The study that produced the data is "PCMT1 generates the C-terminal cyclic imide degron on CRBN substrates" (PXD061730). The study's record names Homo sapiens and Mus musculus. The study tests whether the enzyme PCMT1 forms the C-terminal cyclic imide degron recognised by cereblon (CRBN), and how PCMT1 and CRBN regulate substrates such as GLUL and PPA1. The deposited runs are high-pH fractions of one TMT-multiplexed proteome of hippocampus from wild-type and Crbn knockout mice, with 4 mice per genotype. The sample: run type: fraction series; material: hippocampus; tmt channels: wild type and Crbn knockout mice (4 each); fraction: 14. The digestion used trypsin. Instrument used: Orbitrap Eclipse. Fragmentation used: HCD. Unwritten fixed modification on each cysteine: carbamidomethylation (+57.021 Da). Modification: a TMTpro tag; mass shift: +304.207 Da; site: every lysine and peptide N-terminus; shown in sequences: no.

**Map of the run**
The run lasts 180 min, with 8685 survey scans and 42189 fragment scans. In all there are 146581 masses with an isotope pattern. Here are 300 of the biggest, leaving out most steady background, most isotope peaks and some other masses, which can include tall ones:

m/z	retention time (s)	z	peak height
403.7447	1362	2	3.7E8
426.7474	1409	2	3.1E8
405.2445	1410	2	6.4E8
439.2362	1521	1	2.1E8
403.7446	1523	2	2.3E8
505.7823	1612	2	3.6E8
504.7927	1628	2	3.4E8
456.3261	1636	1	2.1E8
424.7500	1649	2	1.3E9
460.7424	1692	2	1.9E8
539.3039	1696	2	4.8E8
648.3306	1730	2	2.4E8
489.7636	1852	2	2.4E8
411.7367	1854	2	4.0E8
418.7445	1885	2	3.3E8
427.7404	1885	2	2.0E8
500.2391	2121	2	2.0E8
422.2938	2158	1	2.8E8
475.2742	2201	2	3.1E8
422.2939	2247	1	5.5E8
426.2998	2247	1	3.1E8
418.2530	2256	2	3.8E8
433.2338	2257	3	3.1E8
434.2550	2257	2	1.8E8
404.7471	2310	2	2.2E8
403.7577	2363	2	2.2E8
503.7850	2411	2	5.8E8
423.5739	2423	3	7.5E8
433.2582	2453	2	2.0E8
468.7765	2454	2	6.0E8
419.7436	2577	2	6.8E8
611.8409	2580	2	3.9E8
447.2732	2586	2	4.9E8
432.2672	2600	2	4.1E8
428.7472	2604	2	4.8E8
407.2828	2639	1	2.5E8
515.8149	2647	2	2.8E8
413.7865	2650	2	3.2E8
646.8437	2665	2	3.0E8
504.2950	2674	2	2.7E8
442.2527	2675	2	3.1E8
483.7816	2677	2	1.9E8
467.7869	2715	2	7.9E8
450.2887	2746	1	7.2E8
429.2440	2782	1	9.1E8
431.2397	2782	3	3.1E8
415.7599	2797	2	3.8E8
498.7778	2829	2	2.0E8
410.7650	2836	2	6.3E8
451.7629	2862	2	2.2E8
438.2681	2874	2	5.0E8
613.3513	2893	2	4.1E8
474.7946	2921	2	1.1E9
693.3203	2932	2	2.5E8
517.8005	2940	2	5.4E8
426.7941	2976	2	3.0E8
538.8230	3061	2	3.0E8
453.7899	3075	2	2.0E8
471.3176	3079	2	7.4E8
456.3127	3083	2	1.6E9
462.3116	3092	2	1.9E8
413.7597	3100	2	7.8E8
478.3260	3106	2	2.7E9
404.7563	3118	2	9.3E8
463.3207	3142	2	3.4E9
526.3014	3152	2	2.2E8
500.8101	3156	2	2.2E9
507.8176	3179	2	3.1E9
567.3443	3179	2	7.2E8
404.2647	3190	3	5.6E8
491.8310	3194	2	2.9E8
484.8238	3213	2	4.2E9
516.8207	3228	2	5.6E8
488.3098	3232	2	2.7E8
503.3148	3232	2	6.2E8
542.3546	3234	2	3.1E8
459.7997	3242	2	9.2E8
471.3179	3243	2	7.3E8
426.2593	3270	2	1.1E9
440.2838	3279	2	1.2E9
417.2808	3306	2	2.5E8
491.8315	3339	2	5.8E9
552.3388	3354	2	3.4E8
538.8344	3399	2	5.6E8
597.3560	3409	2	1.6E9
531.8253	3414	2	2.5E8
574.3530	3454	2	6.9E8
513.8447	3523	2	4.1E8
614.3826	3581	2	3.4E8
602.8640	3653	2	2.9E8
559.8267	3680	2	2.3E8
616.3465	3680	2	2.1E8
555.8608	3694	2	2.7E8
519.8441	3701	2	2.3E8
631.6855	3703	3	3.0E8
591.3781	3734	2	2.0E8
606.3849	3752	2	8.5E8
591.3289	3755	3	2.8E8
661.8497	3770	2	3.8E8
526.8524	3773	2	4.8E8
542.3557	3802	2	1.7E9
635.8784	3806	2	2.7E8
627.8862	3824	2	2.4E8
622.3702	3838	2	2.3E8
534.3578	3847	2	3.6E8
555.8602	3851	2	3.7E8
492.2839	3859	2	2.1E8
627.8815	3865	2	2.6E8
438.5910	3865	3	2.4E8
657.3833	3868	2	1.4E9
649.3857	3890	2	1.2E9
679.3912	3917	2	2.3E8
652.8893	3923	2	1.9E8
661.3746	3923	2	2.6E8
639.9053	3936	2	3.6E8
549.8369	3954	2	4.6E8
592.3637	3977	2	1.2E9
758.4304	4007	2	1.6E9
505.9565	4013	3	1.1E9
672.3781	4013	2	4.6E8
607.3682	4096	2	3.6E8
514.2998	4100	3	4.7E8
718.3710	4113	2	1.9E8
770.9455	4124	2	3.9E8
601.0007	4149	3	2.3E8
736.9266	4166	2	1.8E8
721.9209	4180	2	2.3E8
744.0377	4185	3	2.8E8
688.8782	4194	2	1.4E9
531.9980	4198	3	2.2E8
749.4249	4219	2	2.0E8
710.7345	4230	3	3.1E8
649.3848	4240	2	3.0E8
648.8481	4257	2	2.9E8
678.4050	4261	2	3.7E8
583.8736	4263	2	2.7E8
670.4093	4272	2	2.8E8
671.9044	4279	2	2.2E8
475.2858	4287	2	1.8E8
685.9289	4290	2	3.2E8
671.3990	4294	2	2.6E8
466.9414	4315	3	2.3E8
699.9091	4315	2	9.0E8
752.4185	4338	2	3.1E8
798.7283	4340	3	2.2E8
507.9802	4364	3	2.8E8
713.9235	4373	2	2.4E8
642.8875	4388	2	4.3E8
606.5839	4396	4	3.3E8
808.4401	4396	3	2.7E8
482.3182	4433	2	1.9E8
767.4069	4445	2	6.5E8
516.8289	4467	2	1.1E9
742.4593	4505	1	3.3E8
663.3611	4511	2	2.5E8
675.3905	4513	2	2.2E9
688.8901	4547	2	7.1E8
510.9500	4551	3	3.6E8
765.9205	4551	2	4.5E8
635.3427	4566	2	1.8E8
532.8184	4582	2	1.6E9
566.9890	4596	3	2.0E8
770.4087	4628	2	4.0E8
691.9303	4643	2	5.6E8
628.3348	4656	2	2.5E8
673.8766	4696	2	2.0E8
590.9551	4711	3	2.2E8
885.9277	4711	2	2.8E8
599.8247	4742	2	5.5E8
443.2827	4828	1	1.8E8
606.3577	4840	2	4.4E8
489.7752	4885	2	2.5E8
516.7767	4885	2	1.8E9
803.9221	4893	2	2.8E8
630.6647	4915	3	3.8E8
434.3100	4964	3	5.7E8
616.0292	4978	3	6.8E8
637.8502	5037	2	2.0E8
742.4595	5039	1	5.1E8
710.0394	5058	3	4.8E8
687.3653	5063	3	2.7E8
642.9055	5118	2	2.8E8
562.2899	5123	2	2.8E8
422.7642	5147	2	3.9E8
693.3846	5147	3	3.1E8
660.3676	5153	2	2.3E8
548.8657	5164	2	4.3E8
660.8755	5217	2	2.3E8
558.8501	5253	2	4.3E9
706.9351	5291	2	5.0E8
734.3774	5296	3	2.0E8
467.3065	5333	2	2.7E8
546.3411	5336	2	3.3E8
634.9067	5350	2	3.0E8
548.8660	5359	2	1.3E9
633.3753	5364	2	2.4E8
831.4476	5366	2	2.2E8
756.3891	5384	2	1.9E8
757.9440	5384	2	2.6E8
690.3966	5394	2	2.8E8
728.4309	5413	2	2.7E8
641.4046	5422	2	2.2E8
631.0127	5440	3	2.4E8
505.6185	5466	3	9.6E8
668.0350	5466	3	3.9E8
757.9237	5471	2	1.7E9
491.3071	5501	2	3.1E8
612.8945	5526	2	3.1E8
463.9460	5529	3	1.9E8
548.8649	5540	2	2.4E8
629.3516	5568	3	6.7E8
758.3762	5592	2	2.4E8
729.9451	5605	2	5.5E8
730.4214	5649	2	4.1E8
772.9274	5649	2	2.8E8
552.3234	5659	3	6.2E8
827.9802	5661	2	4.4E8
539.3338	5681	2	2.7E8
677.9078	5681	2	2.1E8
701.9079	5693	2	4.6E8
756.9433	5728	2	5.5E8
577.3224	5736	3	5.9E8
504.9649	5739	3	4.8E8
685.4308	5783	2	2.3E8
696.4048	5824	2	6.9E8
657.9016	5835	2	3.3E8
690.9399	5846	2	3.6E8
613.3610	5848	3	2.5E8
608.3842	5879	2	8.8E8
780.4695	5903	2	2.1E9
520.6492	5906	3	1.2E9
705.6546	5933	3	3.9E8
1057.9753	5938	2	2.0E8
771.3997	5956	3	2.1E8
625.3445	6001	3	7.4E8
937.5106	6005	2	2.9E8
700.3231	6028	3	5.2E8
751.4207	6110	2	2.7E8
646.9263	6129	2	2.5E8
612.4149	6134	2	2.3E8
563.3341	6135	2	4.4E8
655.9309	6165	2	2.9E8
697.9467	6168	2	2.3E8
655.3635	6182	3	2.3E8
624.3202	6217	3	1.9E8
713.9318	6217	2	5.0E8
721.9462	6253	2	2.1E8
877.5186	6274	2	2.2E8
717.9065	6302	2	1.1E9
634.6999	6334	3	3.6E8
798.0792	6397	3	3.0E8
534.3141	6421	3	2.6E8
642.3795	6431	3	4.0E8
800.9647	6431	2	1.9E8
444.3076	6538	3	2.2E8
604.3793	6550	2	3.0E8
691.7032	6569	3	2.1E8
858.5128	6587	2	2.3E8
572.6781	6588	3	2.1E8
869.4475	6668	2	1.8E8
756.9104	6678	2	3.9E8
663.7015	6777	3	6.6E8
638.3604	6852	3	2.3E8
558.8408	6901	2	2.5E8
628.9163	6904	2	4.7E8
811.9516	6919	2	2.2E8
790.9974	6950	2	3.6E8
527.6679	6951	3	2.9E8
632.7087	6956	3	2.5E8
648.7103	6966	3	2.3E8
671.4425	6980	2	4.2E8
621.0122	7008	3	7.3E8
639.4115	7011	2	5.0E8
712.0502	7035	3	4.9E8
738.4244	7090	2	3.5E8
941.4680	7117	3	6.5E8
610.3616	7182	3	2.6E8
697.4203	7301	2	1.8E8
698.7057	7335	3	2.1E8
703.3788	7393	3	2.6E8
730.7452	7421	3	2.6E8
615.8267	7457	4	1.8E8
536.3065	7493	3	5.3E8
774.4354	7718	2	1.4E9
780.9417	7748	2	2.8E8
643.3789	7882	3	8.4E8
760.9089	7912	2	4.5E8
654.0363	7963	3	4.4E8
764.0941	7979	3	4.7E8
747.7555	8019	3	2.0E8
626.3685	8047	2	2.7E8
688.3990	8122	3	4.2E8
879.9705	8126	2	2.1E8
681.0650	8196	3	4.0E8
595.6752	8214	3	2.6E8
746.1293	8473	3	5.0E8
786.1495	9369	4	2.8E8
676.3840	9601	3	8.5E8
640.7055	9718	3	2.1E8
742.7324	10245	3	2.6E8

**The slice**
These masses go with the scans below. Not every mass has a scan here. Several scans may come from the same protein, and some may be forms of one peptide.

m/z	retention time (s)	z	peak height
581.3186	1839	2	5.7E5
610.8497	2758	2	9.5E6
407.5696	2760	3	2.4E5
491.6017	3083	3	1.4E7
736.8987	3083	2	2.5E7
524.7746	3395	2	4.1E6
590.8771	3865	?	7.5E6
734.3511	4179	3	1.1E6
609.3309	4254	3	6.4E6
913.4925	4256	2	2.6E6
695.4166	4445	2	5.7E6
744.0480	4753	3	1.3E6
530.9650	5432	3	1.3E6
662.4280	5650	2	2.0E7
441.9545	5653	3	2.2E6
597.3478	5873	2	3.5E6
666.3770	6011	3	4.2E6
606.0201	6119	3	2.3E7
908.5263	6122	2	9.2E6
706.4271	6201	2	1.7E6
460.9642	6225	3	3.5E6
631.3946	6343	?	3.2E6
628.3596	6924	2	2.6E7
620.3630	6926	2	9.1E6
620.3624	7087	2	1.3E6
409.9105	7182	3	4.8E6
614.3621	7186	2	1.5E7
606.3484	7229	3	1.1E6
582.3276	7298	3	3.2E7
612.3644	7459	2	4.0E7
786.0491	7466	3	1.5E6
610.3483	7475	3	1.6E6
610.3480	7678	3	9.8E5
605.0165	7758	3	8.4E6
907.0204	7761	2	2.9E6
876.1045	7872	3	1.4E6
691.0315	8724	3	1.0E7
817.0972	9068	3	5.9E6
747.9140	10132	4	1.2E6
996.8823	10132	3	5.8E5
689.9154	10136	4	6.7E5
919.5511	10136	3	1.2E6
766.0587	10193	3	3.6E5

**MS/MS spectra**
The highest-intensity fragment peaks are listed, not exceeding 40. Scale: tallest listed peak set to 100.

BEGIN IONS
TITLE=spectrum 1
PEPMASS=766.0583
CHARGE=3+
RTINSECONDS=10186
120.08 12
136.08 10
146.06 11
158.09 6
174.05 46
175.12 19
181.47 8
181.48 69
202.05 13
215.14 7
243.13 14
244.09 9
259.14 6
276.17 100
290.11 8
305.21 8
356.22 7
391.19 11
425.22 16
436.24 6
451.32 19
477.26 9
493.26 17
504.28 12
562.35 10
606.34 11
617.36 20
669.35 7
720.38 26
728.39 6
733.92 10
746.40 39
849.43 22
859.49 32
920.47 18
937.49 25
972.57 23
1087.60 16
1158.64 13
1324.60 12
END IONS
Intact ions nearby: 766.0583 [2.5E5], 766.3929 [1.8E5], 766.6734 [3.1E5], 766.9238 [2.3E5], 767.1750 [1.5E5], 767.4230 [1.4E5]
Proposed sequence: DGLN[Deamidated]DMWADLLELIDTR isolated at M+1 - weak, 50%; or DGLNDMWADLLELIDTR isolated at M+2 - weak, 40%
Either deamidation, or the instrument picked a heavier isotope.
Source protein: Spectrin beta chain, erythrocytic (Sptb, P15508)
What each peak is (top candidate): [(158.09, "y1-NH3"), (175.12, "y1"), (215.14, "internal LE-CO"), (243.13, "internal LE"), (259.14, "y2-NH3"), (276.17, "y2"), (305.21, "cleaved tag"), (356.22, "internal LLE"), (391.19, "y3"), (477.26, "b2"), (504.28, "y4"), (562.35, "a3"), (617.36, "y5"), (728.39, "y6-H2O"), (746.40, "y6"), (859.49, "y7"), (972.57, "y8"), (1087.60, "y9"), (1158.64, "y10")]

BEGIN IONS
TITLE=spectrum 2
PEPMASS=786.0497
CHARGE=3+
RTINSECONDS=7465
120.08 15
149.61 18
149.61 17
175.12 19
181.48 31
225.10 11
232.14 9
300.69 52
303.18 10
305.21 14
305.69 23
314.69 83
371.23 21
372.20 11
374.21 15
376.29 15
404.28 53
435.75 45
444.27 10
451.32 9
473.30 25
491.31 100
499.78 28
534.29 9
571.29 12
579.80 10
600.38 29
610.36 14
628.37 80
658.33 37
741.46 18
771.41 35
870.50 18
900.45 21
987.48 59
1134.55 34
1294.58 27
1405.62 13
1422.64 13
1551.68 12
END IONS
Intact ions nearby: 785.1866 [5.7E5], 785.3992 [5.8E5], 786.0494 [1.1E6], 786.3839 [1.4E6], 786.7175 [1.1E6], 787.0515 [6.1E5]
Proposed sequence: VSHLEQCFSELSNM[Oxidation]AAGR - very strong, 99%
Source protein: Spectrin beta chain, erythrocytic (Sptb, P15508)
What each peak is: [(120.08, "imm F"), (175.12, "y1"), (225.10, "internal SH"), (232.14, "y2"), (303.18, "y3"), (305.21, "cleaved tag"), (305.69, "b3-H2O++"), (314.69, "b3++"), (371.23, "b4++"), (374.21, "y4"), (376.29, "a1"), (404.28, "b1"), (435.75, "b5++"), (473.30, "b2-H2O"), (491.31, "b2"), (499.78, "b6++"), (571.29, "y6-CH4SO"), (579.80, "b7++"), (600.38, "a3"), (610.36, "b3-H2O"), (628.37, "b3"), (658.33, "y7-CH4SO"), (741.46, "b4"), (771.41, "y8-CH4SO"), (870.50, "b5"), (900.45, "y9-CH4SO"), (987.48, "y10-CH4SO"), (1134.55, "y11-CH4SO"), (1294.58, "y12-CH4SO"), (1422.64, "y13-CH4SO"), (1551.68, "y14-CH4SO")]

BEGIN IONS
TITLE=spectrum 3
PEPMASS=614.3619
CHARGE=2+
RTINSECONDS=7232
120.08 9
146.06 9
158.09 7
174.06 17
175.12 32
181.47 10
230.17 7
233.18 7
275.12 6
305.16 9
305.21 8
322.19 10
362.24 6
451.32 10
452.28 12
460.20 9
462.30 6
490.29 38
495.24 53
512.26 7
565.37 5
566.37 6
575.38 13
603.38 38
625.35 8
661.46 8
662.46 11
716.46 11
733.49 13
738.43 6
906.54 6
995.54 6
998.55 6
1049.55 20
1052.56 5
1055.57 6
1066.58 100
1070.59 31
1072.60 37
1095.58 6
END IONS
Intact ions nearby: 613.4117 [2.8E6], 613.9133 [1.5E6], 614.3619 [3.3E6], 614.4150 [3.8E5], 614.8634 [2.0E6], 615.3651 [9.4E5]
Proposed sequence: GQILW[Trp->Kynurenin]FR - strong, 90%
Source protein: Plasma membrane calcium-transporting ATPase 2 (Atp2b2, Q9R0K7) (or a close relative)
What each peak is: [(120.08, "imm F"), (158.09, "y1-NH3"), (175.12, "y1"), (305.16, "y2-NH3"), (305.21, "cleaved tag"), (322.19, "y2"), (362.24, "b1"), (462.30, "a2"), (490.29, "b2"), (495.24, "y3-NH3"), (512.26, "y3"), (575.38, "a3"), (603.38, "b3"), (625.35, "y4"), (716.46, "b4"), (738.43, "y5"), (906.54, "b5")]

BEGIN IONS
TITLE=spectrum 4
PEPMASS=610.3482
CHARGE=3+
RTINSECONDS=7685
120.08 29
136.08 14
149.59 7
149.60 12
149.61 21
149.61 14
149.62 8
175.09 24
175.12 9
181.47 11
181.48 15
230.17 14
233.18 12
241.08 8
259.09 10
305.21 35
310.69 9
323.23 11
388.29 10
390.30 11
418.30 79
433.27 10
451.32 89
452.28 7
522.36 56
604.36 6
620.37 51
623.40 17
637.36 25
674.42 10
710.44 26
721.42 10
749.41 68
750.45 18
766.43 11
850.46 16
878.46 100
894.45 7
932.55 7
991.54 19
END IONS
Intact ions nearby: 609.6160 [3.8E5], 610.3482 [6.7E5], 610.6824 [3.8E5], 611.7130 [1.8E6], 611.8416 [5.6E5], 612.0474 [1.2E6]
Proposed sequence: LW[Oxidation]EELQSTAK - strong, 90%
Source protein: Spectrin beta chain, erythrocytic (Sptb, P15508)
What each peak is: [(241.08, "internal EE-H2O"), (259.09, "internal EE"), (305.21, "cleaved tag"), (390.30, "a1"), (418.30, "b1"), (451.32, "y1"), (522.36, "y2"), (620.37, "b2"), (623.40, "y3"), (710.44, "y4"), (721.42, "a3"), (749.41, "b3"), (850.46, "a4"), (878.46, "b4"), (991.54, "b5")]

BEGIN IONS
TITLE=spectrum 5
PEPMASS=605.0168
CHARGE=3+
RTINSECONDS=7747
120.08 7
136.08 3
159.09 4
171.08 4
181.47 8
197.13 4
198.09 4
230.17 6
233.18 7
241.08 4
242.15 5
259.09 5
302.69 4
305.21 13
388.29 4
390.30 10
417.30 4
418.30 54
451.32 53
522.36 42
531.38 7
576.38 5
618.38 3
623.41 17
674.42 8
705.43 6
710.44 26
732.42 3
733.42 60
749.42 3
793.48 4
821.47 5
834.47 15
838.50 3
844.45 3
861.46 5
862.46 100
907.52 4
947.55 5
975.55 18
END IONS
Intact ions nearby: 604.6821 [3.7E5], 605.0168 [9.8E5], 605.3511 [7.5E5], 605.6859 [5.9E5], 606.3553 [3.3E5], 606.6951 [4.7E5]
Against scan 4, this peptide measures about 15.99 Da lighter. Shared peaks include scan 4's b1, y1, y2, y3 and y4. Moved by the same mass: that scan's b3 to 733.42, b4 to 862.46, b5 to 975.55.
Proposed sequence: LWEELQSTAK - very strong, 99%
Source protein: Spectrin beta chain, erythrocytic (Sptb, P15508)
What each peak is: [(159.09, "imm W"), (241.08, "internal EE-H2O"), (242.15, "internal LQ"), (259.09, "internal EE"), (305.21, "cleaved tag"), (390.30, "a1"), (418.30, "b1"), (451.32, "y1"), (522.36, "y2"), (576.38, "a2"), (623.41, "y3"), (705.43, "a3"), (710.44, "y4"), (733.42, "b3"), (821.47, "y5-NH3"), (834.47, "a4"), (838.50, "y5"), (844.45, "b4-H2O"), (862.46, "b4"), (947.55, "a5"), (975.55, "b5")]

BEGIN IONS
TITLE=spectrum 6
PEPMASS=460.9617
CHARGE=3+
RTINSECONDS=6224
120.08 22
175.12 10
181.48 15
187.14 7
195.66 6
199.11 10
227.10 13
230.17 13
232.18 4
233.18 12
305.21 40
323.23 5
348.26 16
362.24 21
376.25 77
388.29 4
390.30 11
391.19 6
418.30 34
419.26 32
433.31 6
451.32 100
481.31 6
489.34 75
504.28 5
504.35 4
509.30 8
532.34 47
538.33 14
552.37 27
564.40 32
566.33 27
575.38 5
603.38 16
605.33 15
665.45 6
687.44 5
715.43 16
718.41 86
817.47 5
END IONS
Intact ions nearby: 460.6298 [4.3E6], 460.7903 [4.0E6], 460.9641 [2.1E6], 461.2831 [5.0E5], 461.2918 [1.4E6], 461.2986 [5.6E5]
Proposed sequence: LNADVLK - very strong, 99%
Source protein: GTPase-activating protein and VPS9 domain-containing protein 1 (Gapvd1, Q6PAR5)
What each peak is: [(305.21, "cleaved tag"), (390.30, "a1"), (418.30, "b1"), (433.31, "y1-H2O"), (451.32, "y1"), (504.35, "a2"), (532.34, "b2"), (564.40, "y2"), (575.38, "a3"), (603.38, "b3"), (718.41, "b4"), (817.47, "b5")]

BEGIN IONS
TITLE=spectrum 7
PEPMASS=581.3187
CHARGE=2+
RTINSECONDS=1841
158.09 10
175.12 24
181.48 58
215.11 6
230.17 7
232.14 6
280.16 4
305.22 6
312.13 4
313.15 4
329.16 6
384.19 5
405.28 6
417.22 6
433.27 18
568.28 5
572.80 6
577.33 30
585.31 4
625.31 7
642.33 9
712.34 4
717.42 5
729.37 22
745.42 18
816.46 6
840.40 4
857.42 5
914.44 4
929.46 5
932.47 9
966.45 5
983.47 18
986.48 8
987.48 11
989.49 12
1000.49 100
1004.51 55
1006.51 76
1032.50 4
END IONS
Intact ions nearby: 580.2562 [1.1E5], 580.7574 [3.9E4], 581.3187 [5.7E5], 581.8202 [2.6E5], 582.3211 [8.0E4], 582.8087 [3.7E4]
Proposed sequence: QSGPAANGR - very strong, 99%
Source protein: E3 ubiquitin-protein ligase ZNRF2 (Znrf2, Q71FD5)
What each peak is: [(158.09, "y1-NH3"), (175.12, "y1"), (215.11, "y2-NH3"), (232.14, "y2"), (305.22, "cleaved tag"), (313.15, "internal SGPA"), (329.16, "y3-NH3"), (405.28, "a1"), (417.22, "y4"), (433.27, "b1"), (568.28, "y6-NH3"), (572.80, "precursor-NH3++"), (577.33, "b3"), (585.31, "y6"), (625.31, "y7-NH3"), (642.33, "y7"), (712.34, "y8-NH3"), (717.42, "a5"), (729.37, "y8"), (745.42, "b5"), (816.46, "b6")]

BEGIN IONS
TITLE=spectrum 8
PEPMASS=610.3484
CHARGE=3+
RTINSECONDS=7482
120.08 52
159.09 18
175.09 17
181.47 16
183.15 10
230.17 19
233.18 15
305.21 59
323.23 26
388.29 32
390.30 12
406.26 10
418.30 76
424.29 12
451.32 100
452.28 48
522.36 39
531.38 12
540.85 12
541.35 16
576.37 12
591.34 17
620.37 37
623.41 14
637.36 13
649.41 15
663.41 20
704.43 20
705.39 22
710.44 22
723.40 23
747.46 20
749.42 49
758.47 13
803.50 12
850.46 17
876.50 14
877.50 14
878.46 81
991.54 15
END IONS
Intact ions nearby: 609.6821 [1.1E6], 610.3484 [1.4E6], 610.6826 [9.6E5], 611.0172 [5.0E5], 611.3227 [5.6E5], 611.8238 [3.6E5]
The same precursor as scan 4, but 3 min earlier. Shared peaks include scan 4's b2, b3, b4, b5, y1, y2, y3 and y4.
Proposed sequence: LW[Oxidation]EELQSTAK - strong, 90%
Source protein: Spectrin beta chain, erythrocytic (Sptb, P15508)
What each peak is: [(159.09, "imm W"), (305.21, "cleaved tag"), (390.30, "a1"), (418.30, "b1"), (451.32, "y1"), (522.36, "y2"), (620.37, "b2"), (623.41, "y3"), (710.44, "y4"), (749.42, "b3"), (850.46, "a4"), (878.46, "b4"), (991.54, "b5")]

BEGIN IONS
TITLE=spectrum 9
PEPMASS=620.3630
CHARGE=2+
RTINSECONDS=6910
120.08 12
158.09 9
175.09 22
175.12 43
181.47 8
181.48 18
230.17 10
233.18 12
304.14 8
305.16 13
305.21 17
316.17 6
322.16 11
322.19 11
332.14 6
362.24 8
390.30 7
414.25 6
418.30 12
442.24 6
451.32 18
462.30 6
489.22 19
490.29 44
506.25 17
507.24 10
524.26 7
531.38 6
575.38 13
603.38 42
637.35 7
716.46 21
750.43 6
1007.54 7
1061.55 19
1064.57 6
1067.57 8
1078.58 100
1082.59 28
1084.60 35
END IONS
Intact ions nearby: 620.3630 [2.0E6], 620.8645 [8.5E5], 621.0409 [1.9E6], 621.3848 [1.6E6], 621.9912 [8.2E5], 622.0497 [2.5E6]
Against scan 3, the neutral mass is about 12.00 Da heavier. Recurring here: that scan's b1, b2, b3, b4, y1 and y2. Moved by the same mass: that scan's y3 to 524.26, y4 to 637.35, y5 to 750.43.
Proposed sequence: GQILW[Oxidation]FR - strong, 90%
Source protein: Plasma membrane calcium-transporting ATPase 2 (Atp2b2, Q9R0K7) (or a close relative)
What each peak is: [(120.08, "imm F"), (158.09, "y1-NH3"), (175.12, "y1"), (305.16, "y2-NH3"), (305.21, "cleaved tag"), (322.19, "y2"), (362.24, "b1"), (462.30, "a2"), (490.29, "b2"), (506.25, "y3-H2O"), (507.24, "y3-NH3"), (524.26, "y3"), (575.38, "a3"), (603.38, "b3"), (637.35, "y4"), (716.46, "b4"), (750.43, "y5")]

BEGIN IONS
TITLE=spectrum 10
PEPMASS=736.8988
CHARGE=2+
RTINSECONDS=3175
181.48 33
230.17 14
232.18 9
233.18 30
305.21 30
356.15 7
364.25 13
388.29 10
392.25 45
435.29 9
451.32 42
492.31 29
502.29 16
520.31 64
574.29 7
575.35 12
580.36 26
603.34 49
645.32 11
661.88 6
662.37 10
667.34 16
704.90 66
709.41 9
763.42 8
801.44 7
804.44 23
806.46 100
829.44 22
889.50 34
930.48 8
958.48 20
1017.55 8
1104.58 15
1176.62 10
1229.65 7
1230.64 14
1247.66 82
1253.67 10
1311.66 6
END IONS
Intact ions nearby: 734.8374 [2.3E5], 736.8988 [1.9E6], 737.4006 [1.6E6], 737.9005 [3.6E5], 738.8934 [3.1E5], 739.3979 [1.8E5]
Proposed sequence: SQM[Oxidation]PEEK - very strong, 99%
Source protein: Plasma membrane calcium-transporting ATPase 2 (Atp2b2, Q9R0K7)
What each peak is: [(305.21, "cleaved tag"), (356.15, "internal PEE"), (364.25, "a1"), (392.25, "b1"), (451.32, "y1"), (492.31, "a2"), (502.29, "b2-H2O"), (520.31, "b2"), (580.36, "y2"), (603.34, "b3-CH4SO"), (667.34, "b3"), (704.90, "precursor-CH4SO++"), (709.41, "y3"), (806.46, "y4"), (829.44, "b5-CH4SO"), (889.50, "y5-CH4SO"), (958.48, "b6-CH4SO"), (1017.55, "y6-CH4SO")]

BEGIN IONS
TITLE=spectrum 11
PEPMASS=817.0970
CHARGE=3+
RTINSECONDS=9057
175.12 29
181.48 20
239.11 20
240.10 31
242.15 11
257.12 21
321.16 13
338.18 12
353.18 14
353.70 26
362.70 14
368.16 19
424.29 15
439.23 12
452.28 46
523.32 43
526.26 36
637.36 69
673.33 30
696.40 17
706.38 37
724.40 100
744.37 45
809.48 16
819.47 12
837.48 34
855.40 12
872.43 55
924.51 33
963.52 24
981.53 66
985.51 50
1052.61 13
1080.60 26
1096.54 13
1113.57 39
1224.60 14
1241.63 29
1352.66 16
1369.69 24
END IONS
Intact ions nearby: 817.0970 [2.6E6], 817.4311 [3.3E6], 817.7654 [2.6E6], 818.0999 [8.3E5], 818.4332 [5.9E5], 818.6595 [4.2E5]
Proposed sequence: FANSLSGVQQQLQAFSTYR - very strong, 99%
Source protein: Spectrin beta chain, erythrocytic (Sptb, P15508)
What each peak is: [(175.12, "y1"), (242.15, "internal QL"), (257.12, "internal QQ"), (321.16, "y2-NH3"), (338.18, "y2"), (424.29, "a1"), (439.23, "y3"), (452.28, "b1"), (523.32, "b2"), (526.26, "y4"), (637.36, "b3"), (673.33, "y5"), (696.40, "a4"), (706.38, "b4-H2O"), (724.40, "b4"), (744.37, "y6"), (809.48, "a5"), (819.47, "b5-H2O"), (837.48, "b5"), (855.40, "y7-NH3"), (872.43, "y7"), (924.51, "b6"), (963.52, "b7-H2O"), (981.53, "b7"), (985.51, "y8"), (1052.61, "a8"), (1080.60, "b8"), (1096.54, "y9-NH3"), (1113.57, "y9"), (1224.60, "y10-NH3"), (1241.63, "y10"), (1352.66, "y11-NH3"), (1369.69, "y11")]

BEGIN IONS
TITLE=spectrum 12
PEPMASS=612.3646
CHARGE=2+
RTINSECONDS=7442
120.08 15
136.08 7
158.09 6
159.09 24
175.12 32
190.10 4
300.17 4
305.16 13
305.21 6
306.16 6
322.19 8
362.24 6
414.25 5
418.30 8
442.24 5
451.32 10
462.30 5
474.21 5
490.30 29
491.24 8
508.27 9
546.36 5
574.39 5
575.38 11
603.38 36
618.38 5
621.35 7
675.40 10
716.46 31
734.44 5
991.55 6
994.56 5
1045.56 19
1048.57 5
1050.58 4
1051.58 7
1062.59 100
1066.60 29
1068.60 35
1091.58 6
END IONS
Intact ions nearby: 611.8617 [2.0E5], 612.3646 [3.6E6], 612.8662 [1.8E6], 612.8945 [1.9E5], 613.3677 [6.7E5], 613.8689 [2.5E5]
Against scan 3, the neutral mass is about 3.99 Da lighter. Recurring here: scan 3's b1, b2, b3, b4, y1 and y2. Moved by the same mass: that scan's y3 to 508.27, y4 to 621.35, y5 to 734.44.
Proposed sequence: GQILWFR - very strong, 99%
Source protein: Plasma membrane calcium-transporting ATPase 2 (Atp2b2, Q9R0K7) (or a close relative)
What each peak is: [(120.08, "imm F"), (158.09, "y1-NH3"), (159.09, "imm W"), (175.12, "y1"), (300.17, "internal LW"), (305.16, "y2-NH3"), (305.21, "cleaved tag"), (322.19, "y2"), (362.24, "b1"), (462.30, "a2"), (490.30, "b2"), (491.24, "y3-NH3"), (508.27, "y3"), (575.38, "a3"), (603.38, "b3"), (621.35, "y4"), (716.46, "b4"), (734.44, "y5")]

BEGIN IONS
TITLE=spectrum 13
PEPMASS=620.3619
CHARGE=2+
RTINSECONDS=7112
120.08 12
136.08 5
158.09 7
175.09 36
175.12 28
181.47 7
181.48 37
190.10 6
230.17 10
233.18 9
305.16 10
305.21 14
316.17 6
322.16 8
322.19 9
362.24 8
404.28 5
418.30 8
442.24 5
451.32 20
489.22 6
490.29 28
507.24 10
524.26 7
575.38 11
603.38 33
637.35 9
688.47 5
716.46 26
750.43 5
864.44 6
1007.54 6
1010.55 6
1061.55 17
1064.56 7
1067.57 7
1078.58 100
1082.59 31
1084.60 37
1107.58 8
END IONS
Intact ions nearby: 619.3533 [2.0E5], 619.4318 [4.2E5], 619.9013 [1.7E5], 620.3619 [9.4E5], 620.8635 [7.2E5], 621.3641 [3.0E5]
Same precursor as scan 9, but 3 min later. Recurring here: that scan's b2, b3, b4, y1, y2, y3, y4 and y5.
Proposed sequence: GQILW[Oxidation]FR - strong, 90%
Source protein: Plasma membrane calcium-transporting ATPase 2 (Atp2b2, Q9R0K7) (or a close relative)
What each peak is: [(120.08, "imm F"), (158.09, "y1-NH3"), (175.12, "y1"), (305.16, "y2-NH3"), (305.21, "cleaved tag"), (322.19, "y2"), (362.24, "b1"), (490.29, "b2"), (507.24, "y3-NH3"), (524.26, "y3"), (575.38, "a3"), (603.38, "b3"), (637.35, "y4"), (688.47, "a4"), (716.46, "b4"), (750.43, "y5")]

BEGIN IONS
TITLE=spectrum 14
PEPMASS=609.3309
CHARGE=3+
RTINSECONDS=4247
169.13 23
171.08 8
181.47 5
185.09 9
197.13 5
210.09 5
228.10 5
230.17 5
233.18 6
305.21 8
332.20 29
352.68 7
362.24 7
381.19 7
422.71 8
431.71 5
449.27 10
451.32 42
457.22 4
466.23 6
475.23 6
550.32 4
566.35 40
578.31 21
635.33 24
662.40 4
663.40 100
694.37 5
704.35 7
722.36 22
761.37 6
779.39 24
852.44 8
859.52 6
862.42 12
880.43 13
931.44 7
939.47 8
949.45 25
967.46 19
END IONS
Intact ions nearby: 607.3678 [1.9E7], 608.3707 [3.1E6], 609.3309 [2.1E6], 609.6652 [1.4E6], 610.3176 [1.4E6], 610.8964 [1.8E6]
Proposed sequence: GSEGSGTSPVPDK - very strong, 99%
Source protein: Small ribosomal subunit protein uS2m (Mrps2, Q924T2)
What each peak is: [(169.13, "internal PV-CO"), (185.09, "internal SP"), (197.13, "internal PV"), (305.21, "cleaved tag"), (332.20, "y3++"), (362.24, "b1"), (449.27, "b2"), (451.32, "y1"), (550.32, "a3"), (566.35, "y2"), (578.31, "b3"), (635.33, "b4"), (663.40, "y3"), (694.37, "a5"), (704.35, "b5-H2O"), (722.36, "b5"), (761.37, "b6-H2O"), (779.39, "b6"), (852.44, "a7"), (859.52, "y5"), (862.42, "b7-H2O"), (880.43, "b7"), (939.47, "a8"), (949.45, "b8-H2O"), (967.46, "b8")]

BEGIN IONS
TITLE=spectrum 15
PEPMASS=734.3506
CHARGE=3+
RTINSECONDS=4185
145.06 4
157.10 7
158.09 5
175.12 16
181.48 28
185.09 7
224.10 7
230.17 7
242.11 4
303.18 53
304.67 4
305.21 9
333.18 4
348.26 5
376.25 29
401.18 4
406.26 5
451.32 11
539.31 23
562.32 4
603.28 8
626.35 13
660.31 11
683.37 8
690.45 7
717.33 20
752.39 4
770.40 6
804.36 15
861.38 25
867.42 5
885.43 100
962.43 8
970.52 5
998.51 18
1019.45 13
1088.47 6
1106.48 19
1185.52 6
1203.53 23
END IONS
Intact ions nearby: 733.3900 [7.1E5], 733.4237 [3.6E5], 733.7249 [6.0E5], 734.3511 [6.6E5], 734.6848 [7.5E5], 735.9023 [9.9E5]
Proposed sequence: AYSGSDLPSGTGSGGGGADGAR - very strong, 99%
Source protein: E3 ubiquitin-protein ligase ZNRF2 (Znrf2, Q71FD5)
What each peak is: [(145.06, "internal SG"), (157.10, "internal PS-CO"), (158.09, "y1-NH3"), (175.12, "y1"), (185.09, "internal PS"), (224.10, "internal PSG-H2O"), (242.11, "internal PSG"), (303.18, "y3"), (305.21, "cleaved tag"), (348.26, "a1"), (376.25, "b1"), (401.18, "y4-NH3"), (539.31, "b2"), (603.28, "y7"), (626.35, "b3"), (660.31, "y8"), (683.37, "b4"), (717.33, "y9"), (752.39, "b5-H2O"), (770.40, "b5"), (804.36, "y10"), (861.38, "y11"), (867.42, "b6-H2O"), (885.43, "b6"), (962.43, "y12"), (970.52, "a7"), (998.51, "b7"), (1019.45, "y13"), (1088.47, "y14-H2O"), (1106.48, "y14"), (1185.52, "y15-H2O"), (1203.53, "y15")]

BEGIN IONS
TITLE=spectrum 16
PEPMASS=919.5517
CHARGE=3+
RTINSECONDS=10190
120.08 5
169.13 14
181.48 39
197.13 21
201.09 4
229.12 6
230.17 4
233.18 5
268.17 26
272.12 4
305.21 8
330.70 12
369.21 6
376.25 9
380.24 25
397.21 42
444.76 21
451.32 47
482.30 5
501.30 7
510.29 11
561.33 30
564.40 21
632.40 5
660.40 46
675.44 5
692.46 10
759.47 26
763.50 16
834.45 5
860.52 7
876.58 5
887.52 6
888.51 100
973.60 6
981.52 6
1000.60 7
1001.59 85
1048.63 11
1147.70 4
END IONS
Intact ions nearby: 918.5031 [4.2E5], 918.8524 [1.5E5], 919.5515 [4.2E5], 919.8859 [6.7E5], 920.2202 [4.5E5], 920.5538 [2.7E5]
Proposed sequence: AGQVVQ[Deamidated]IPVAEIVVGDIAQIK - very strong, 99%
Source protein: Plasma membrane calcium-transporting ATPase 2 (Atp2b2, Q9R0K7)
What each peak is: [(169.13, "internal PV-CO"), (197.13, "internal PV"), (201.09, "internal AE"), (229.12, "internal VQ[Deamidated]"), (268.17, "internal PVA"), (272.12, "internal VGD"), (305.21, "cleaved tag"), (376.25, "b1"), (397.21, "internal PVAE"), (451.32, "y1"), (510.29, "internal PVAEI"), (561.33, "b3"), (564.40, "y2"), (632.40, "a4"), (660.40, "b4"), (675.44, "y3-NH3"), (692.46, "y3"), (759.47, "b5"), (763.50, "y4"), (860.52, "a6"), (876.58, "y5"), (888.51, "b6"), (973.60, "y6-H2O"), (1001.59, "b7"), (1048.63, "y7"), (1147.70, "y8")]

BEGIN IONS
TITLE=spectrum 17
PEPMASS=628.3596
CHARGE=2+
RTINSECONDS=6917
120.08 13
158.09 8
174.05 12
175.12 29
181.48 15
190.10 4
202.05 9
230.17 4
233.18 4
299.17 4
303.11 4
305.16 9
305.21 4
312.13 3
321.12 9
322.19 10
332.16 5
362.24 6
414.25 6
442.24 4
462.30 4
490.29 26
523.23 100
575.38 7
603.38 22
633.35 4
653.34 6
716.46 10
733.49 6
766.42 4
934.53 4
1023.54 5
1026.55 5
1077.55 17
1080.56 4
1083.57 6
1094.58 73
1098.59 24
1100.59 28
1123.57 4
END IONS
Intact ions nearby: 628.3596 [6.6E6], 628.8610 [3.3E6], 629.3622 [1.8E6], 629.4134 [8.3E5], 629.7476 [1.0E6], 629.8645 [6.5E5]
Compared with scan 12, the neutral mass is about 31.99 Da heavier. Recurring here: scan 12's b1, b2, b3, b4, y1 and y2. Moved by the same mass: scan 12's y4 to 653.34, y5 to 766.42.
Proposed sequence: GQILW[Dioxidation]FR - strong, 90%
Source protein: Plasma membrane calcium-transporting ATPase 2 (Atp2b2, Q9R0K7) (or a close relative)
What each peak is: [(120.08, "imm F"), (158.09, "y1-NH3"), (175.12, "y1"), (305.16, "y2-NH3"), (305.21, "cleaved tag"), (322.19, "y2"), (332.16, "internal LW[Dioxidation]"), (362.24, "b1"), (462.30, "a2"), (490.29, "b2"), (523.23, "y3-NH3"), (575.38, "a3"), (603.38, "b3"), (653.34, "y4"), (716.46, "b4"), (766.42, "y5"), (934.53, "b5")]

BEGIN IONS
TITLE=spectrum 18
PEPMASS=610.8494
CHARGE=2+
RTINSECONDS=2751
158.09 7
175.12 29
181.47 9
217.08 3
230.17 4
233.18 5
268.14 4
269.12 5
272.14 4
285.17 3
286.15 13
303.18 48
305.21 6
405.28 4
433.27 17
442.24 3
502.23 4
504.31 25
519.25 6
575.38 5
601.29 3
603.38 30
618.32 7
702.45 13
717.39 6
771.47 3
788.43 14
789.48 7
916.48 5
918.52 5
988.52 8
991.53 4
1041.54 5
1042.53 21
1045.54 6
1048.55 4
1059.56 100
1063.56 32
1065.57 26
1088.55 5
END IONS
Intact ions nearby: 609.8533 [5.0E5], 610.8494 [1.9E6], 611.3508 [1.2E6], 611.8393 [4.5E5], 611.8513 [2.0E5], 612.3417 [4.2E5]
Proposed sequence: QAVVSEQR - very strong, 99%
Source protein: Spectrin beta chain, erythrocytic (Sptb, P15508)
What each peak is: [(158.09, "y1-NH3"), (175.12, "y1"), (217.08, "internal SE"), (285.17, "y2-H2O"), (286.15, "y2-NH3"), (303.18, "y2"), (305.21, "cleaved tag"), (405.28, "a1"), (433.27, "b1"), (502.23, "y4-NH3"), (504.31, "b2"), (519.25, "y4"), (575.38, "a3"), (601.29, "y5-NH3"), (603.38, "b3"), (618.32, "y5"), (702.45, "b4"), (717.39, "y6"), (771.47, "b5-H2O"), (788.43, "y7"), (789.48, "b5"), (918.52, "b6")]

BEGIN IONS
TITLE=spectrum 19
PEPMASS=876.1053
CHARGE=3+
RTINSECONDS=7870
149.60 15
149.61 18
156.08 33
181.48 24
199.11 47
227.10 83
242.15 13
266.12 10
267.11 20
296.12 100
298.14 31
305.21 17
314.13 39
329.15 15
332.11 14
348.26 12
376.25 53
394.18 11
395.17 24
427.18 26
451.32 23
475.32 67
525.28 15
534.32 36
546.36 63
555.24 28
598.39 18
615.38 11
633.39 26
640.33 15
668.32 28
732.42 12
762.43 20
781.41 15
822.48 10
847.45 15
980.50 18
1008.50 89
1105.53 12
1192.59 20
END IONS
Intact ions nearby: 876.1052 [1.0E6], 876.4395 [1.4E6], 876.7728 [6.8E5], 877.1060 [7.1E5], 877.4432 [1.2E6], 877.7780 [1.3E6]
Proposed sequence: AVASEDMPESLPEAEQLLQQH - very strong, 99%
Source protein: Spectrin beta chain, erythrocytic (Sptb, P15508)
What each peak is: [(156.08, "y1"), (199.11, "internal PE-CO"), (227.10, "internal PE"), (242.15, "internal QL"), (266.12, "y2-H2O"), (267.11, "y2-NH3"), (296.12, "internal PES-H2O"), (298.14, "internal PEA"), (305.21, "cleaved tag"), (314.13, "internal PES"), (329.15, "internal AEQ"), (332.11, "internal SED"), (348.26, "a1"), (376.25, "b1"), (394.18, "y3-H2O"), (395.17, "y3-NH3"), (427.18, "internal PEAE"), (475.32, "b2"), (525.28, "y4"), (546.36, "b3"), (555.24, "internal PEAEQ"), (615.38, "b4-H2O"), (633.39, "b4"), (668.32, "internal PEAEQL"), (762.43, "b5"), (980.50, "a7"), (1008.50, "b7"), (1192.59, "y10")]

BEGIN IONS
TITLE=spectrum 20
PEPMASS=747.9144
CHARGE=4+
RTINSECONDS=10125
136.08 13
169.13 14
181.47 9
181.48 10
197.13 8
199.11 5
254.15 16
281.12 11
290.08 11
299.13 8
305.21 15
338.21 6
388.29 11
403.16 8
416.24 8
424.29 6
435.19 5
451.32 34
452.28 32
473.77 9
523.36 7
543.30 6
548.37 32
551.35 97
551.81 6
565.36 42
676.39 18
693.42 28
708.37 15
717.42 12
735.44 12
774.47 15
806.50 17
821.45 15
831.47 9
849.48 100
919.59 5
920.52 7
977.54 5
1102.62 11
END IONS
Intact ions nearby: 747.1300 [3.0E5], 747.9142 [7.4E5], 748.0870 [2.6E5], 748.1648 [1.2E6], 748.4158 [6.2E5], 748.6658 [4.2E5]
Proposed sequence: FVPSNPVGILTTSYCELLQNK - very strong, 99%
Source protein: Protein phosphatase PTC7 homolog (Pptc7, Q6NVE9)
What each peak is: [(136.08, "imm Y"), (169.13, "internal VP-CO"), (197.13, "internal VP"), (254.15, "internal PVG"), (281.12, "internal PSN-H2O"), (290.08, "internal CE"), (299.13, "internal PSN"), (305.21, "cleaved tag"), (403.16, "internal CEL"), (424.29, "a1"), (451.32, "y1"), (452.28, "b1"), (523.36, "a2"), (551.35, "b2"), (565.36, "y2"), (676.39, "y3-NH3"), (693.42, "y3"), (717.42, "b4-H2O"), (735.44, "b4"), (806.50, "y4"), (831.47, "b5-H2O"), (849.48, "b5"), (919.59, "y5"), (1102.62, "b8")]

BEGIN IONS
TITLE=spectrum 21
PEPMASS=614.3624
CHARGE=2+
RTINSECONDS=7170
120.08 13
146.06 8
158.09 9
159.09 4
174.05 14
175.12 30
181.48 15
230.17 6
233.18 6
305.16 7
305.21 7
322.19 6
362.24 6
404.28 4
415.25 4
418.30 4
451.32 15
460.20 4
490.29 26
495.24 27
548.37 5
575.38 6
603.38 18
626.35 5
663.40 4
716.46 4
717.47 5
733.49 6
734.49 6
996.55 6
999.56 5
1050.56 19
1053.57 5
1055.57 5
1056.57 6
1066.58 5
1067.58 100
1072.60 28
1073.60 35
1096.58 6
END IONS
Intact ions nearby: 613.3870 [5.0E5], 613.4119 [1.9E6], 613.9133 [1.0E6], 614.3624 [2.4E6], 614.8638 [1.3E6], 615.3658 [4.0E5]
Same precursor as scan 3. Shared peaks include that scan's b1, b2, b3, b4, y1 and y2.
Proposed sequence: GQILW[Trp->Kynurenin]FR - strong, 90%
Source protein: Plasma membrane calcium-transporting ATPase 2 (Atp2b2, Q9R0K7) (or a close relative)
What each peak is: [(120.08, "imm F"), (158.09, "y1-NH3"), (159.09, "imm W"), (175.12, "y1"), (305.16, "y2-NH3"), (305.21, "cleaved tag"), (322.19, "y2"), (362.24, "b1"), (490.29, "b2"), (495.24, "y3-NH3"), (575.38, "a3"), (603.38, "b3"), (716.46, "b4")]

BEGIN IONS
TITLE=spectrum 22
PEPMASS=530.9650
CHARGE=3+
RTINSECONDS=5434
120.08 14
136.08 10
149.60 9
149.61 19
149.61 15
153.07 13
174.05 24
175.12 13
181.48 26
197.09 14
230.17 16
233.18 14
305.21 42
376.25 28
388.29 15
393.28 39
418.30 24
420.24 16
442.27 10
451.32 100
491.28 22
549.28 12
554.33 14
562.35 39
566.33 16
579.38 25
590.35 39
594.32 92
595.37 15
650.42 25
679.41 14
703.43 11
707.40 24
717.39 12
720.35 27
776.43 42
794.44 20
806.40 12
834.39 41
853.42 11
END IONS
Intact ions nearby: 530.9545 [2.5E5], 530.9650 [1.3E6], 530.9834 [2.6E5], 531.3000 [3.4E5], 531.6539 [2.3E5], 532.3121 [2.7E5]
Proposed sequence: AW[Dioxidation]LSM[Oxidation]AQK - strong, 90%
Source protein: Spectrin beta chain, erythrocytic (Sptb, P15508)
What each peak is: [(305.21, "cleaved tag"), (376.25, "b1"), (451.32, "y1"), (562.35, "y2-NH3"), (566.33, "a2"), (579.38, "y2"), (594.32, "b2"), (650.42, "y3"), (679.41, "a3"), (707.40, "b3"), (776.43, "b4-H2O"), (794.44, "b4")]

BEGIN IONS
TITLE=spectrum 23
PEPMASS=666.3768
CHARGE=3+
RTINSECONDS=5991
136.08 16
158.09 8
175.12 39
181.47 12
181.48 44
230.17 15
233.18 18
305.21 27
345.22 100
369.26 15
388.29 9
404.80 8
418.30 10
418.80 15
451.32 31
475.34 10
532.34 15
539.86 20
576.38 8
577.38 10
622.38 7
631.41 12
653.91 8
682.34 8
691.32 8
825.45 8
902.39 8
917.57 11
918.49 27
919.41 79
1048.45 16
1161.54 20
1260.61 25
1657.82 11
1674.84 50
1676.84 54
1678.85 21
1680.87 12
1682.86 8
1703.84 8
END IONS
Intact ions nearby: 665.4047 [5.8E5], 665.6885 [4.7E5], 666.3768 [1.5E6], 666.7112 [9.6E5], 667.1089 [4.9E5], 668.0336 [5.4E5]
Proposed sequence: KVIEPMACDGLR - very strong, 99%
Source protein: Plasma membrane calcium-transporting ATPase 2 (Atp2b2, Q9R0K7)
What each peak is: [(158.09, "y1-NH3"), (175.12, "y1"), (305.21, "cleaved tag"), (345.22, "y3"), (369.26, "b1++"), (418.80, "b2++"), (475.34, "b3++"), (539.86, "b4++"), (653.91, "b6++"), (691.32, "y6"), (902.39, "y8-NH3"), (919.41, "y8"), (1048.45, "y9"), (1161.54, "y10"), (1260.61, "y11")]

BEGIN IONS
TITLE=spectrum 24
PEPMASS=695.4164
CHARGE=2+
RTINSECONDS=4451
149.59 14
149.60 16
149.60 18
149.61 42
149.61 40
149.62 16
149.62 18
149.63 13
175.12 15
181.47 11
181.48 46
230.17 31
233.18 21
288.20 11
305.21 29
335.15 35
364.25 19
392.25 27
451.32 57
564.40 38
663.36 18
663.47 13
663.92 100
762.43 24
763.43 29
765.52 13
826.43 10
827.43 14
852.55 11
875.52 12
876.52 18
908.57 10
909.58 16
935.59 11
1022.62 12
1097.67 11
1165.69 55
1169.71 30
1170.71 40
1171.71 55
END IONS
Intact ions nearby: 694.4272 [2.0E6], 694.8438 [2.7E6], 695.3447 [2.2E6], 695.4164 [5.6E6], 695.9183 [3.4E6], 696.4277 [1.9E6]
Proposed sequence: SM[Oxidation]STVLK - weak, 50%; or SM[Oxidation]STVIK - weak, 50%
Leucine and isoleucine cannot be told apart here.
Source protein: Plasma membrane calcium-transporting ATPase 2 (Atp2b2, Q9R0K7) (or a close relative)
What each peak is (top candidate): [(305.21, "cleaved tag"), (364.25, "a1"), (392.25, "b1"), (451.32, "y1"), (564.40, "y2"), (663.36, "b4-CH4SO"), (663.47, "y3"), (762.43, "b5-CH4SO"), (826.43, "b5"), (875.52, "b6-CH4SO")]

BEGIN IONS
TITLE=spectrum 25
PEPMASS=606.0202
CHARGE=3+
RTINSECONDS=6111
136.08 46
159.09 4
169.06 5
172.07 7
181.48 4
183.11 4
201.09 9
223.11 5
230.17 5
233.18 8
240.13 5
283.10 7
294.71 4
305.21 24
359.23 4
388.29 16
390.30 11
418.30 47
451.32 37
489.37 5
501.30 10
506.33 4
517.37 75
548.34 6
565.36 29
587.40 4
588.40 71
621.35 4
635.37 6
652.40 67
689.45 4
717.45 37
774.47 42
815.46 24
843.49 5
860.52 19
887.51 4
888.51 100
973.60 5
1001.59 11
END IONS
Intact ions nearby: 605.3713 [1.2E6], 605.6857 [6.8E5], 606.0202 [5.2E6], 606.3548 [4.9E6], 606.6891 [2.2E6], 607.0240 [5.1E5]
Proposed sequence: LVAEGNLYSNK - very strong, 99%
Source protein: Spectrin beta chain, erythrocytic (Sptb, P15508)
What each peak is: [(136.08, "imm Y"), (172.07, "internal GN"), (201.09, "internal AE"), (305.21, "cleaved tag"), (390.30, "a1"), (418.30, "b1"), (451.32, "y1"), (489.37, "a2"), (517.37, "b2"), (548.34, "y2-NH3"), (565.36, "y2"), (588.40, "b3"), (635.37, "y3-NH3"), (652.40, "y3"), (689.45, "a4"), (717.45, "b4"), (774.47, "b5"), (815.46, "y4"), (860.52, "a6"), (888.51, "b6"), (973.60, "a7"), (1001.59, "b7")]

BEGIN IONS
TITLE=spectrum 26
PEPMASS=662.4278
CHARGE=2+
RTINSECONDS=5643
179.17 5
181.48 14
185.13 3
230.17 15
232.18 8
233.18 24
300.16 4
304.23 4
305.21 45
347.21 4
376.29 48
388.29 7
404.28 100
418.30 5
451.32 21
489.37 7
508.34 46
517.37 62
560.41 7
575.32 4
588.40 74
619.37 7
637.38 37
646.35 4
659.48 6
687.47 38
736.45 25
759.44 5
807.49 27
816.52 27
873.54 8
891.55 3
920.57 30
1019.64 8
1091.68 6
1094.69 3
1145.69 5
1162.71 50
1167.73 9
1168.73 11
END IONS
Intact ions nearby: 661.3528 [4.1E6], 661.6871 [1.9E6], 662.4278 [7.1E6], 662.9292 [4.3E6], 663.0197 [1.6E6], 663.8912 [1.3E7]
Proposed sequence: VLAVEGK - very strong, 99%
Source protein: Spectrin beta chain, erythrocytic (Sptb, P15508)
What each peak is: [(185.13, "internal LA"), (300.16, "internal AVE"), (305.21, "cleaved tag"), (376.29, "a1"), (404.28, "b1"), (451.32, "y1"), (489.37, "a2"), (508.34, "y2"), (517.37, "b2"), (560.41, "a3"), (588.40, "b3"), (619.37, "y3-H2O"), (637.38, "y3"), (659.48, "a4"), (687.47, "b4"), (736.45, "y4"), (807.49, "y5"), (816.52, "b5"), (873.54, "b6"), (920.57, "y6")]

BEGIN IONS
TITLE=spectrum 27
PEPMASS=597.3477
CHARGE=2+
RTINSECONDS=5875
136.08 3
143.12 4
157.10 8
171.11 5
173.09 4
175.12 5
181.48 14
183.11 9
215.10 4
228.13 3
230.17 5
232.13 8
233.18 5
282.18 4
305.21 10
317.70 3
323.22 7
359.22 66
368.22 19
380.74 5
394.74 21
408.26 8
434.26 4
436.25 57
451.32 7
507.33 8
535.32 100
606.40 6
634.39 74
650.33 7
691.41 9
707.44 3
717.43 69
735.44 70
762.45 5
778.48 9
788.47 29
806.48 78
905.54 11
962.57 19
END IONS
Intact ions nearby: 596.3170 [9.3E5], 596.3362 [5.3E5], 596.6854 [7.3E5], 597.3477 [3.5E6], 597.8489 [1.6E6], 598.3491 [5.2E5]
Proposed sequence: MVVTAVGVN - very strong, 99%
Source protein: Plasma membrane calcium-transporting ATPase 2 (Atp2b2, Q9R0K7) (or a close relative)
What each peak is: [(143.12, "internal AV-CO"), (157.10, "internal VG"), (171.11, "internal AV"), (173.09, "internal TA"), (215.10, "y2-NH3"), (228.13, "internal AVG"), (232.13, "y2"), (305.21, "cleaved tag"), (408.26, "a1"), (436.25, "b1"), (507.33, "a2"), (535.32, "b2"), (606.40, "a3"), (634.39, "b3"), (707.44, "a4"), (717.43, "b4-H2O"), (735.44, "b4"), (778.48, "a5"), (788.47, "b5-H2O"), (806.48, "b5"), (905.54, "b6"), (962.57, "b7")]

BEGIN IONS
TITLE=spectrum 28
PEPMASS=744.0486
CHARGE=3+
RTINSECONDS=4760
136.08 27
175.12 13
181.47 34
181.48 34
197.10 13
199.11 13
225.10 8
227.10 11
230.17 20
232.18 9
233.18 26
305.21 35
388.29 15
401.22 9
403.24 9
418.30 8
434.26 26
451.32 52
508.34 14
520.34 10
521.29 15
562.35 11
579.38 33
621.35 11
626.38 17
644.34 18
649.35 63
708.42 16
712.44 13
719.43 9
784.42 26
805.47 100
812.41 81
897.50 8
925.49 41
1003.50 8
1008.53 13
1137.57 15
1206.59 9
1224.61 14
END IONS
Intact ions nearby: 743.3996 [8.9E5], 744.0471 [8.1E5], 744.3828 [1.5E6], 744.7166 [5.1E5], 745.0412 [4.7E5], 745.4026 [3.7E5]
Proposed sequence: ESQYLM[Oxidation]ESHPEQK - very strong, 99%
Source protein: Spectrin beta chain, erythrocytic (Sptb, P15508)
What each peak is: [(136.08, "imm Y"), (197.10, "internal SH-CO"), (199.11, "internal PE-CO"), (225.10, "internal SH"), (227.10, "internal PE"), (305.21, "cleaved tag"), (403.24, "y4++"), (434.26, "b1"), (451.32, "y1"), (521.29, "b2"), (562.35, "y2-NH3"), (579.38, "y2"), (621.35, "a3"), (649.35, "b3"), (708.42, "y3"), (784.42, "a4"), (805.47, "y4"), (812.41, "b4"), (897.50, "a5"), (925.49, "b5"), (1008.53, "b6-CH4SO"), (1137.57, "b7-CH4SO"), (1224.61, "b8-CH4SO")]

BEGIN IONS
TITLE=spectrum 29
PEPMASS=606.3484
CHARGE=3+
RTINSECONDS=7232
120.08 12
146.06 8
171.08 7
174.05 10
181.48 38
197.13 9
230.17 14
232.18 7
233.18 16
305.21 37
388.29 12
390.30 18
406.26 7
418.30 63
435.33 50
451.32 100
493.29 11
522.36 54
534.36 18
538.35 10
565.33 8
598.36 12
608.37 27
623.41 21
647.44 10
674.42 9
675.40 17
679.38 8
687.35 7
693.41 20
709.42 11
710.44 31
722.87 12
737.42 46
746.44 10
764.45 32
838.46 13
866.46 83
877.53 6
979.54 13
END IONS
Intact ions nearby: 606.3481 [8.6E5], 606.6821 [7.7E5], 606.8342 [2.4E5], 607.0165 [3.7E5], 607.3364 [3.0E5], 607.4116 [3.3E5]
Against scan 5, the neutral mass is about 3.99 Da heavier. Recurring here: that scan's b1, y1, y2, y3 and y4. Shifted by that mass: scan 5's b3 to 737.42, b4 to 866.46, b5 to 979.54.
Proposed sequence: LW[Trp->Kynurenin]EELQSTAK - strong, 90%
Source protein: Spectrin beta chain, erythrocytic (Sptb, P15508)
What each peak is: [(305.21, "cleaved tag"), (390.30, "a1"), (418.30, "b1"), (451.32, "y1"), (522.36, "y2"), (608.37, "b2"), (623.41, "y3"), (693.41, "y4-NH3"), (709.42, "a3"), (710.44, "y4"), (737.42, "b3"), (838.46, "a4"), (866.46, "b4"), (979.54, "b5")]

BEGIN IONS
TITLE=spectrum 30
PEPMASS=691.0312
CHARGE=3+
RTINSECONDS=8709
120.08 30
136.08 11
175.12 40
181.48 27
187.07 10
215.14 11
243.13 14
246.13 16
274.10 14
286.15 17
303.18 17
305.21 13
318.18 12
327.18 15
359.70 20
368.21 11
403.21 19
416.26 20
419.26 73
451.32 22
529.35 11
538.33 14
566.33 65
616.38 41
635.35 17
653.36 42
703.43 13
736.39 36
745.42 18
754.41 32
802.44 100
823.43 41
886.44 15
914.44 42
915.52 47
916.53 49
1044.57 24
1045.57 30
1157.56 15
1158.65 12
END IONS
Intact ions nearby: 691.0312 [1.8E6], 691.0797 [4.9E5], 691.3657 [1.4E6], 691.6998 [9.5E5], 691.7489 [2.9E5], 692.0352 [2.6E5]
Proposed sequence: NFSTCLELGESLLQR - very strong, 99%
Source protein: Spectrin beta chain, erythrocytic (Sptb, P15508)
What each peak is: [(120.08, "imm F"), (175.12, "y1"), (187.07, "internal GE"), (215.14, "internal LE-CO"), (243.13, "internal LE"), (274.10, "internal GES"), (286.15, "y2-NH3"), (303.18, "y2"), (305.21, "cleaved tag"), (416.26, "y3"), (419.26, "b1"), (529.35, "y4"), (538.33, "a2"), (566.33, "b2"), (616.38, "y5"), (635.35, "b3-H2O"), (653.36, "b3"), (736.39, "b4-H2O"), (745.42, "y6"), (754.41, "b4"), (802.44, "y7"), (886.44, "a5"), (914.44, "b5"), (915.52, "y8"), (916.53, "y8 isotope"), (1044.57, "y9"), (1045.57, "y9 isotope")]

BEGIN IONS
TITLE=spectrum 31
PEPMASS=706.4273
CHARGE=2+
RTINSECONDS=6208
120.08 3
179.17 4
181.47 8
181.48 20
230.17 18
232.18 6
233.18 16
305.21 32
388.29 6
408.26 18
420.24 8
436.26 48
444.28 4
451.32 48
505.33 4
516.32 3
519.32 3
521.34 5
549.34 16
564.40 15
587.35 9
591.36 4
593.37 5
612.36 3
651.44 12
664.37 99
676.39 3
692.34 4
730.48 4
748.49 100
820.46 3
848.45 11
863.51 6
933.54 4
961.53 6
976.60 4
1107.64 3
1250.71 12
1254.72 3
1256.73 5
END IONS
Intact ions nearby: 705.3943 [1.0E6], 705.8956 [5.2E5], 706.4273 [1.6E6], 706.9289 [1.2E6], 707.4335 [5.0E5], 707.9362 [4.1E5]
Proposed sequence: MLDPSIK - strong, 90%
What each peak is: [(305.21, "cleaved tag"), (408.26, "a1"), (436.26, "b1"), (451.32, "y1"), (521.34, "a2"), (549.34, "b2"), (564.40, "y2"), (651.44, "y3"), (664.37, "b3"), (730.48, "y4-H2O"), (748.49, "y4"), (820.46, "a5"), (848.45, "b5"), (863.51, "y5"), (933.54, "a6"), (961.53, "b6"), (976.60, "y6")]

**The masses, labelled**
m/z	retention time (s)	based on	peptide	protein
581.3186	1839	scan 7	QSGPAANGR	Znrf2
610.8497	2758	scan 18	QAVVSEQR	Sptb
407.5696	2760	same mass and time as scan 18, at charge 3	QAVVSEQR	Sptb
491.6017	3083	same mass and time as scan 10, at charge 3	SQM[Oxidation]PEEK	Atp2b2
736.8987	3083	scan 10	SQM[Oxidation]PEEK	Atp2b2
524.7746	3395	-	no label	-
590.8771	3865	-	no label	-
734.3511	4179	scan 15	AYSGSDLPSGTGSGGGGADGAR	Znrf2
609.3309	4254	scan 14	GSEGSGTSPVPDK	Mrps2
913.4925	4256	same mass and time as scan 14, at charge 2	GSEGSGTSPVPDK	Mrps2
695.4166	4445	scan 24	SM[Oxidation]STVLK (I or L uncertain)	Atp2b2 (or a close relative)
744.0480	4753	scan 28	ESQYLM[Oxidation]ESHPEQK	Sptb
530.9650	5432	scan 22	AW[Dioxidation]LSM[Oxidation]AQK	Sptb
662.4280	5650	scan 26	VLAVEGK	Sptb
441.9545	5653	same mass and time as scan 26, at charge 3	VLAVEGK	Sptb
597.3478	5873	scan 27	MVVTAVGVN	Atp2b2 (or a close relative)
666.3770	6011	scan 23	KVIEPMACDGLR	Atp2b2
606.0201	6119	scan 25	LVAEGNLYSNK	Sptb
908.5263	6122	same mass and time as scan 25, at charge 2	LVAEGNLYSNK	Sptb
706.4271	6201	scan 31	MLDPSIK	-
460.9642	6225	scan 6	LNADVLK	Gapvd1
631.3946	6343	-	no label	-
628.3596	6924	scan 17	GQILW[Dioxidation]FR	Atp2b2 (or a close relative)
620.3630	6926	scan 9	GQILW[Oxidation]FR	Atp2b2 (or a close relative)
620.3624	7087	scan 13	GQILW[Oxidation]FR	Atp2b2 (or a close relative)
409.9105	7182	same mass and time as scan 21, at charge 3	GQILW[Trp->Kynurenin]FR	Atp2b2 (or a close relative)
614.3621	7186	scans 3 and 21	GQILW[Trp->Kynurenin]FR	Atp2b2 (or a close relative)
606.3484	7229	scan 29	LW[Trp->Kynurenin]EELQSTAK	Sptb
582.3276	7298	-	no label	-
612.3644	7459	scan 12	GQILWFR	Atp2b2 (or a close relative)
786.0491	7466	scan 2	VSHLEQCFSELSNM[Oxidation]AAGR	Sptb
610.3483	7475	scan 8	LW[Oxidation]EELQSTAK	Sptb
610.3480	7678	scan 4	LW[Oxidation]EELQSTAK	Sptb
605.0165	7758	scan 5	LWEELQSTAK	Sptb
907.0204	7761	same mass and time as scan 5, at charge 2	LWEELQSTAK	Sptb
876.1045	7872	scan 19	AVASEDMPESLPEAEQLLQQH	Sptb
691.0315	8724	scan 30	NFSTCLELGESLLQR	Sptb
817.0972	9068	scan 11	FANSLSGVQQQLQAFSTYR	Sptb
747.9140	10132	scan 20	FVPSNPVGILTTSYCELLQNK	Pptc7
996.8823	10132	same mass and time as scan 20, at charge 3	FVPSNPVGILTTSYCELLQNK	Pptc7
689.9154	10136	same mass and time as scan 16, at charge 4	AGQVVQ[Deamidated]IPVAEIVVGDIAQIK	Atp2b2
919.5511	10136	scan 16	AGQVVQ[Deamidated]IPVAEIVVGDIAQIK	Atp2b2
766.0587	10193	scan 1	DGLN[Deamidated]DMWADLLELIDTR isolated at M+1 (uncertain)	Sptb

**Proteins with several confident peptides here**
- Scans 1, 2, 4, 5, 8, 11, 18, 19, 22, 25, 26, 28, 29 and 30: 11 peptides of Spectrin beta chain, erythrocytic (Sptb, P15508). These scans cover residues 282-288, 330-348, 604-621, 932-939, 1009-1021, 1067-1095, 1226-1236, 1352-1361, 1764-1780 and 1949-1963 of its 2128 residues.
- Scans 3, 9, 10, 12, 13, 16, 17, 21, 23, 24 and 27: 6 peptides of Plasma membrane calcium-transporting ATPase 2 (Atp2b2, Q9R0K7). These scans cover residues 197-217, 271-279, 544-550, 563-569, 614-625 and 1081-1087 of its 1198 residues. 3 of the peptides could also come from a close relative.
- Scans 7 and 15: 2 peptides of E3 ubiquitin-protein ligase ZNRF2 (Znrf2, Q71FD5). These scans cover residues 5-13 and 16-37 of its 238 residues.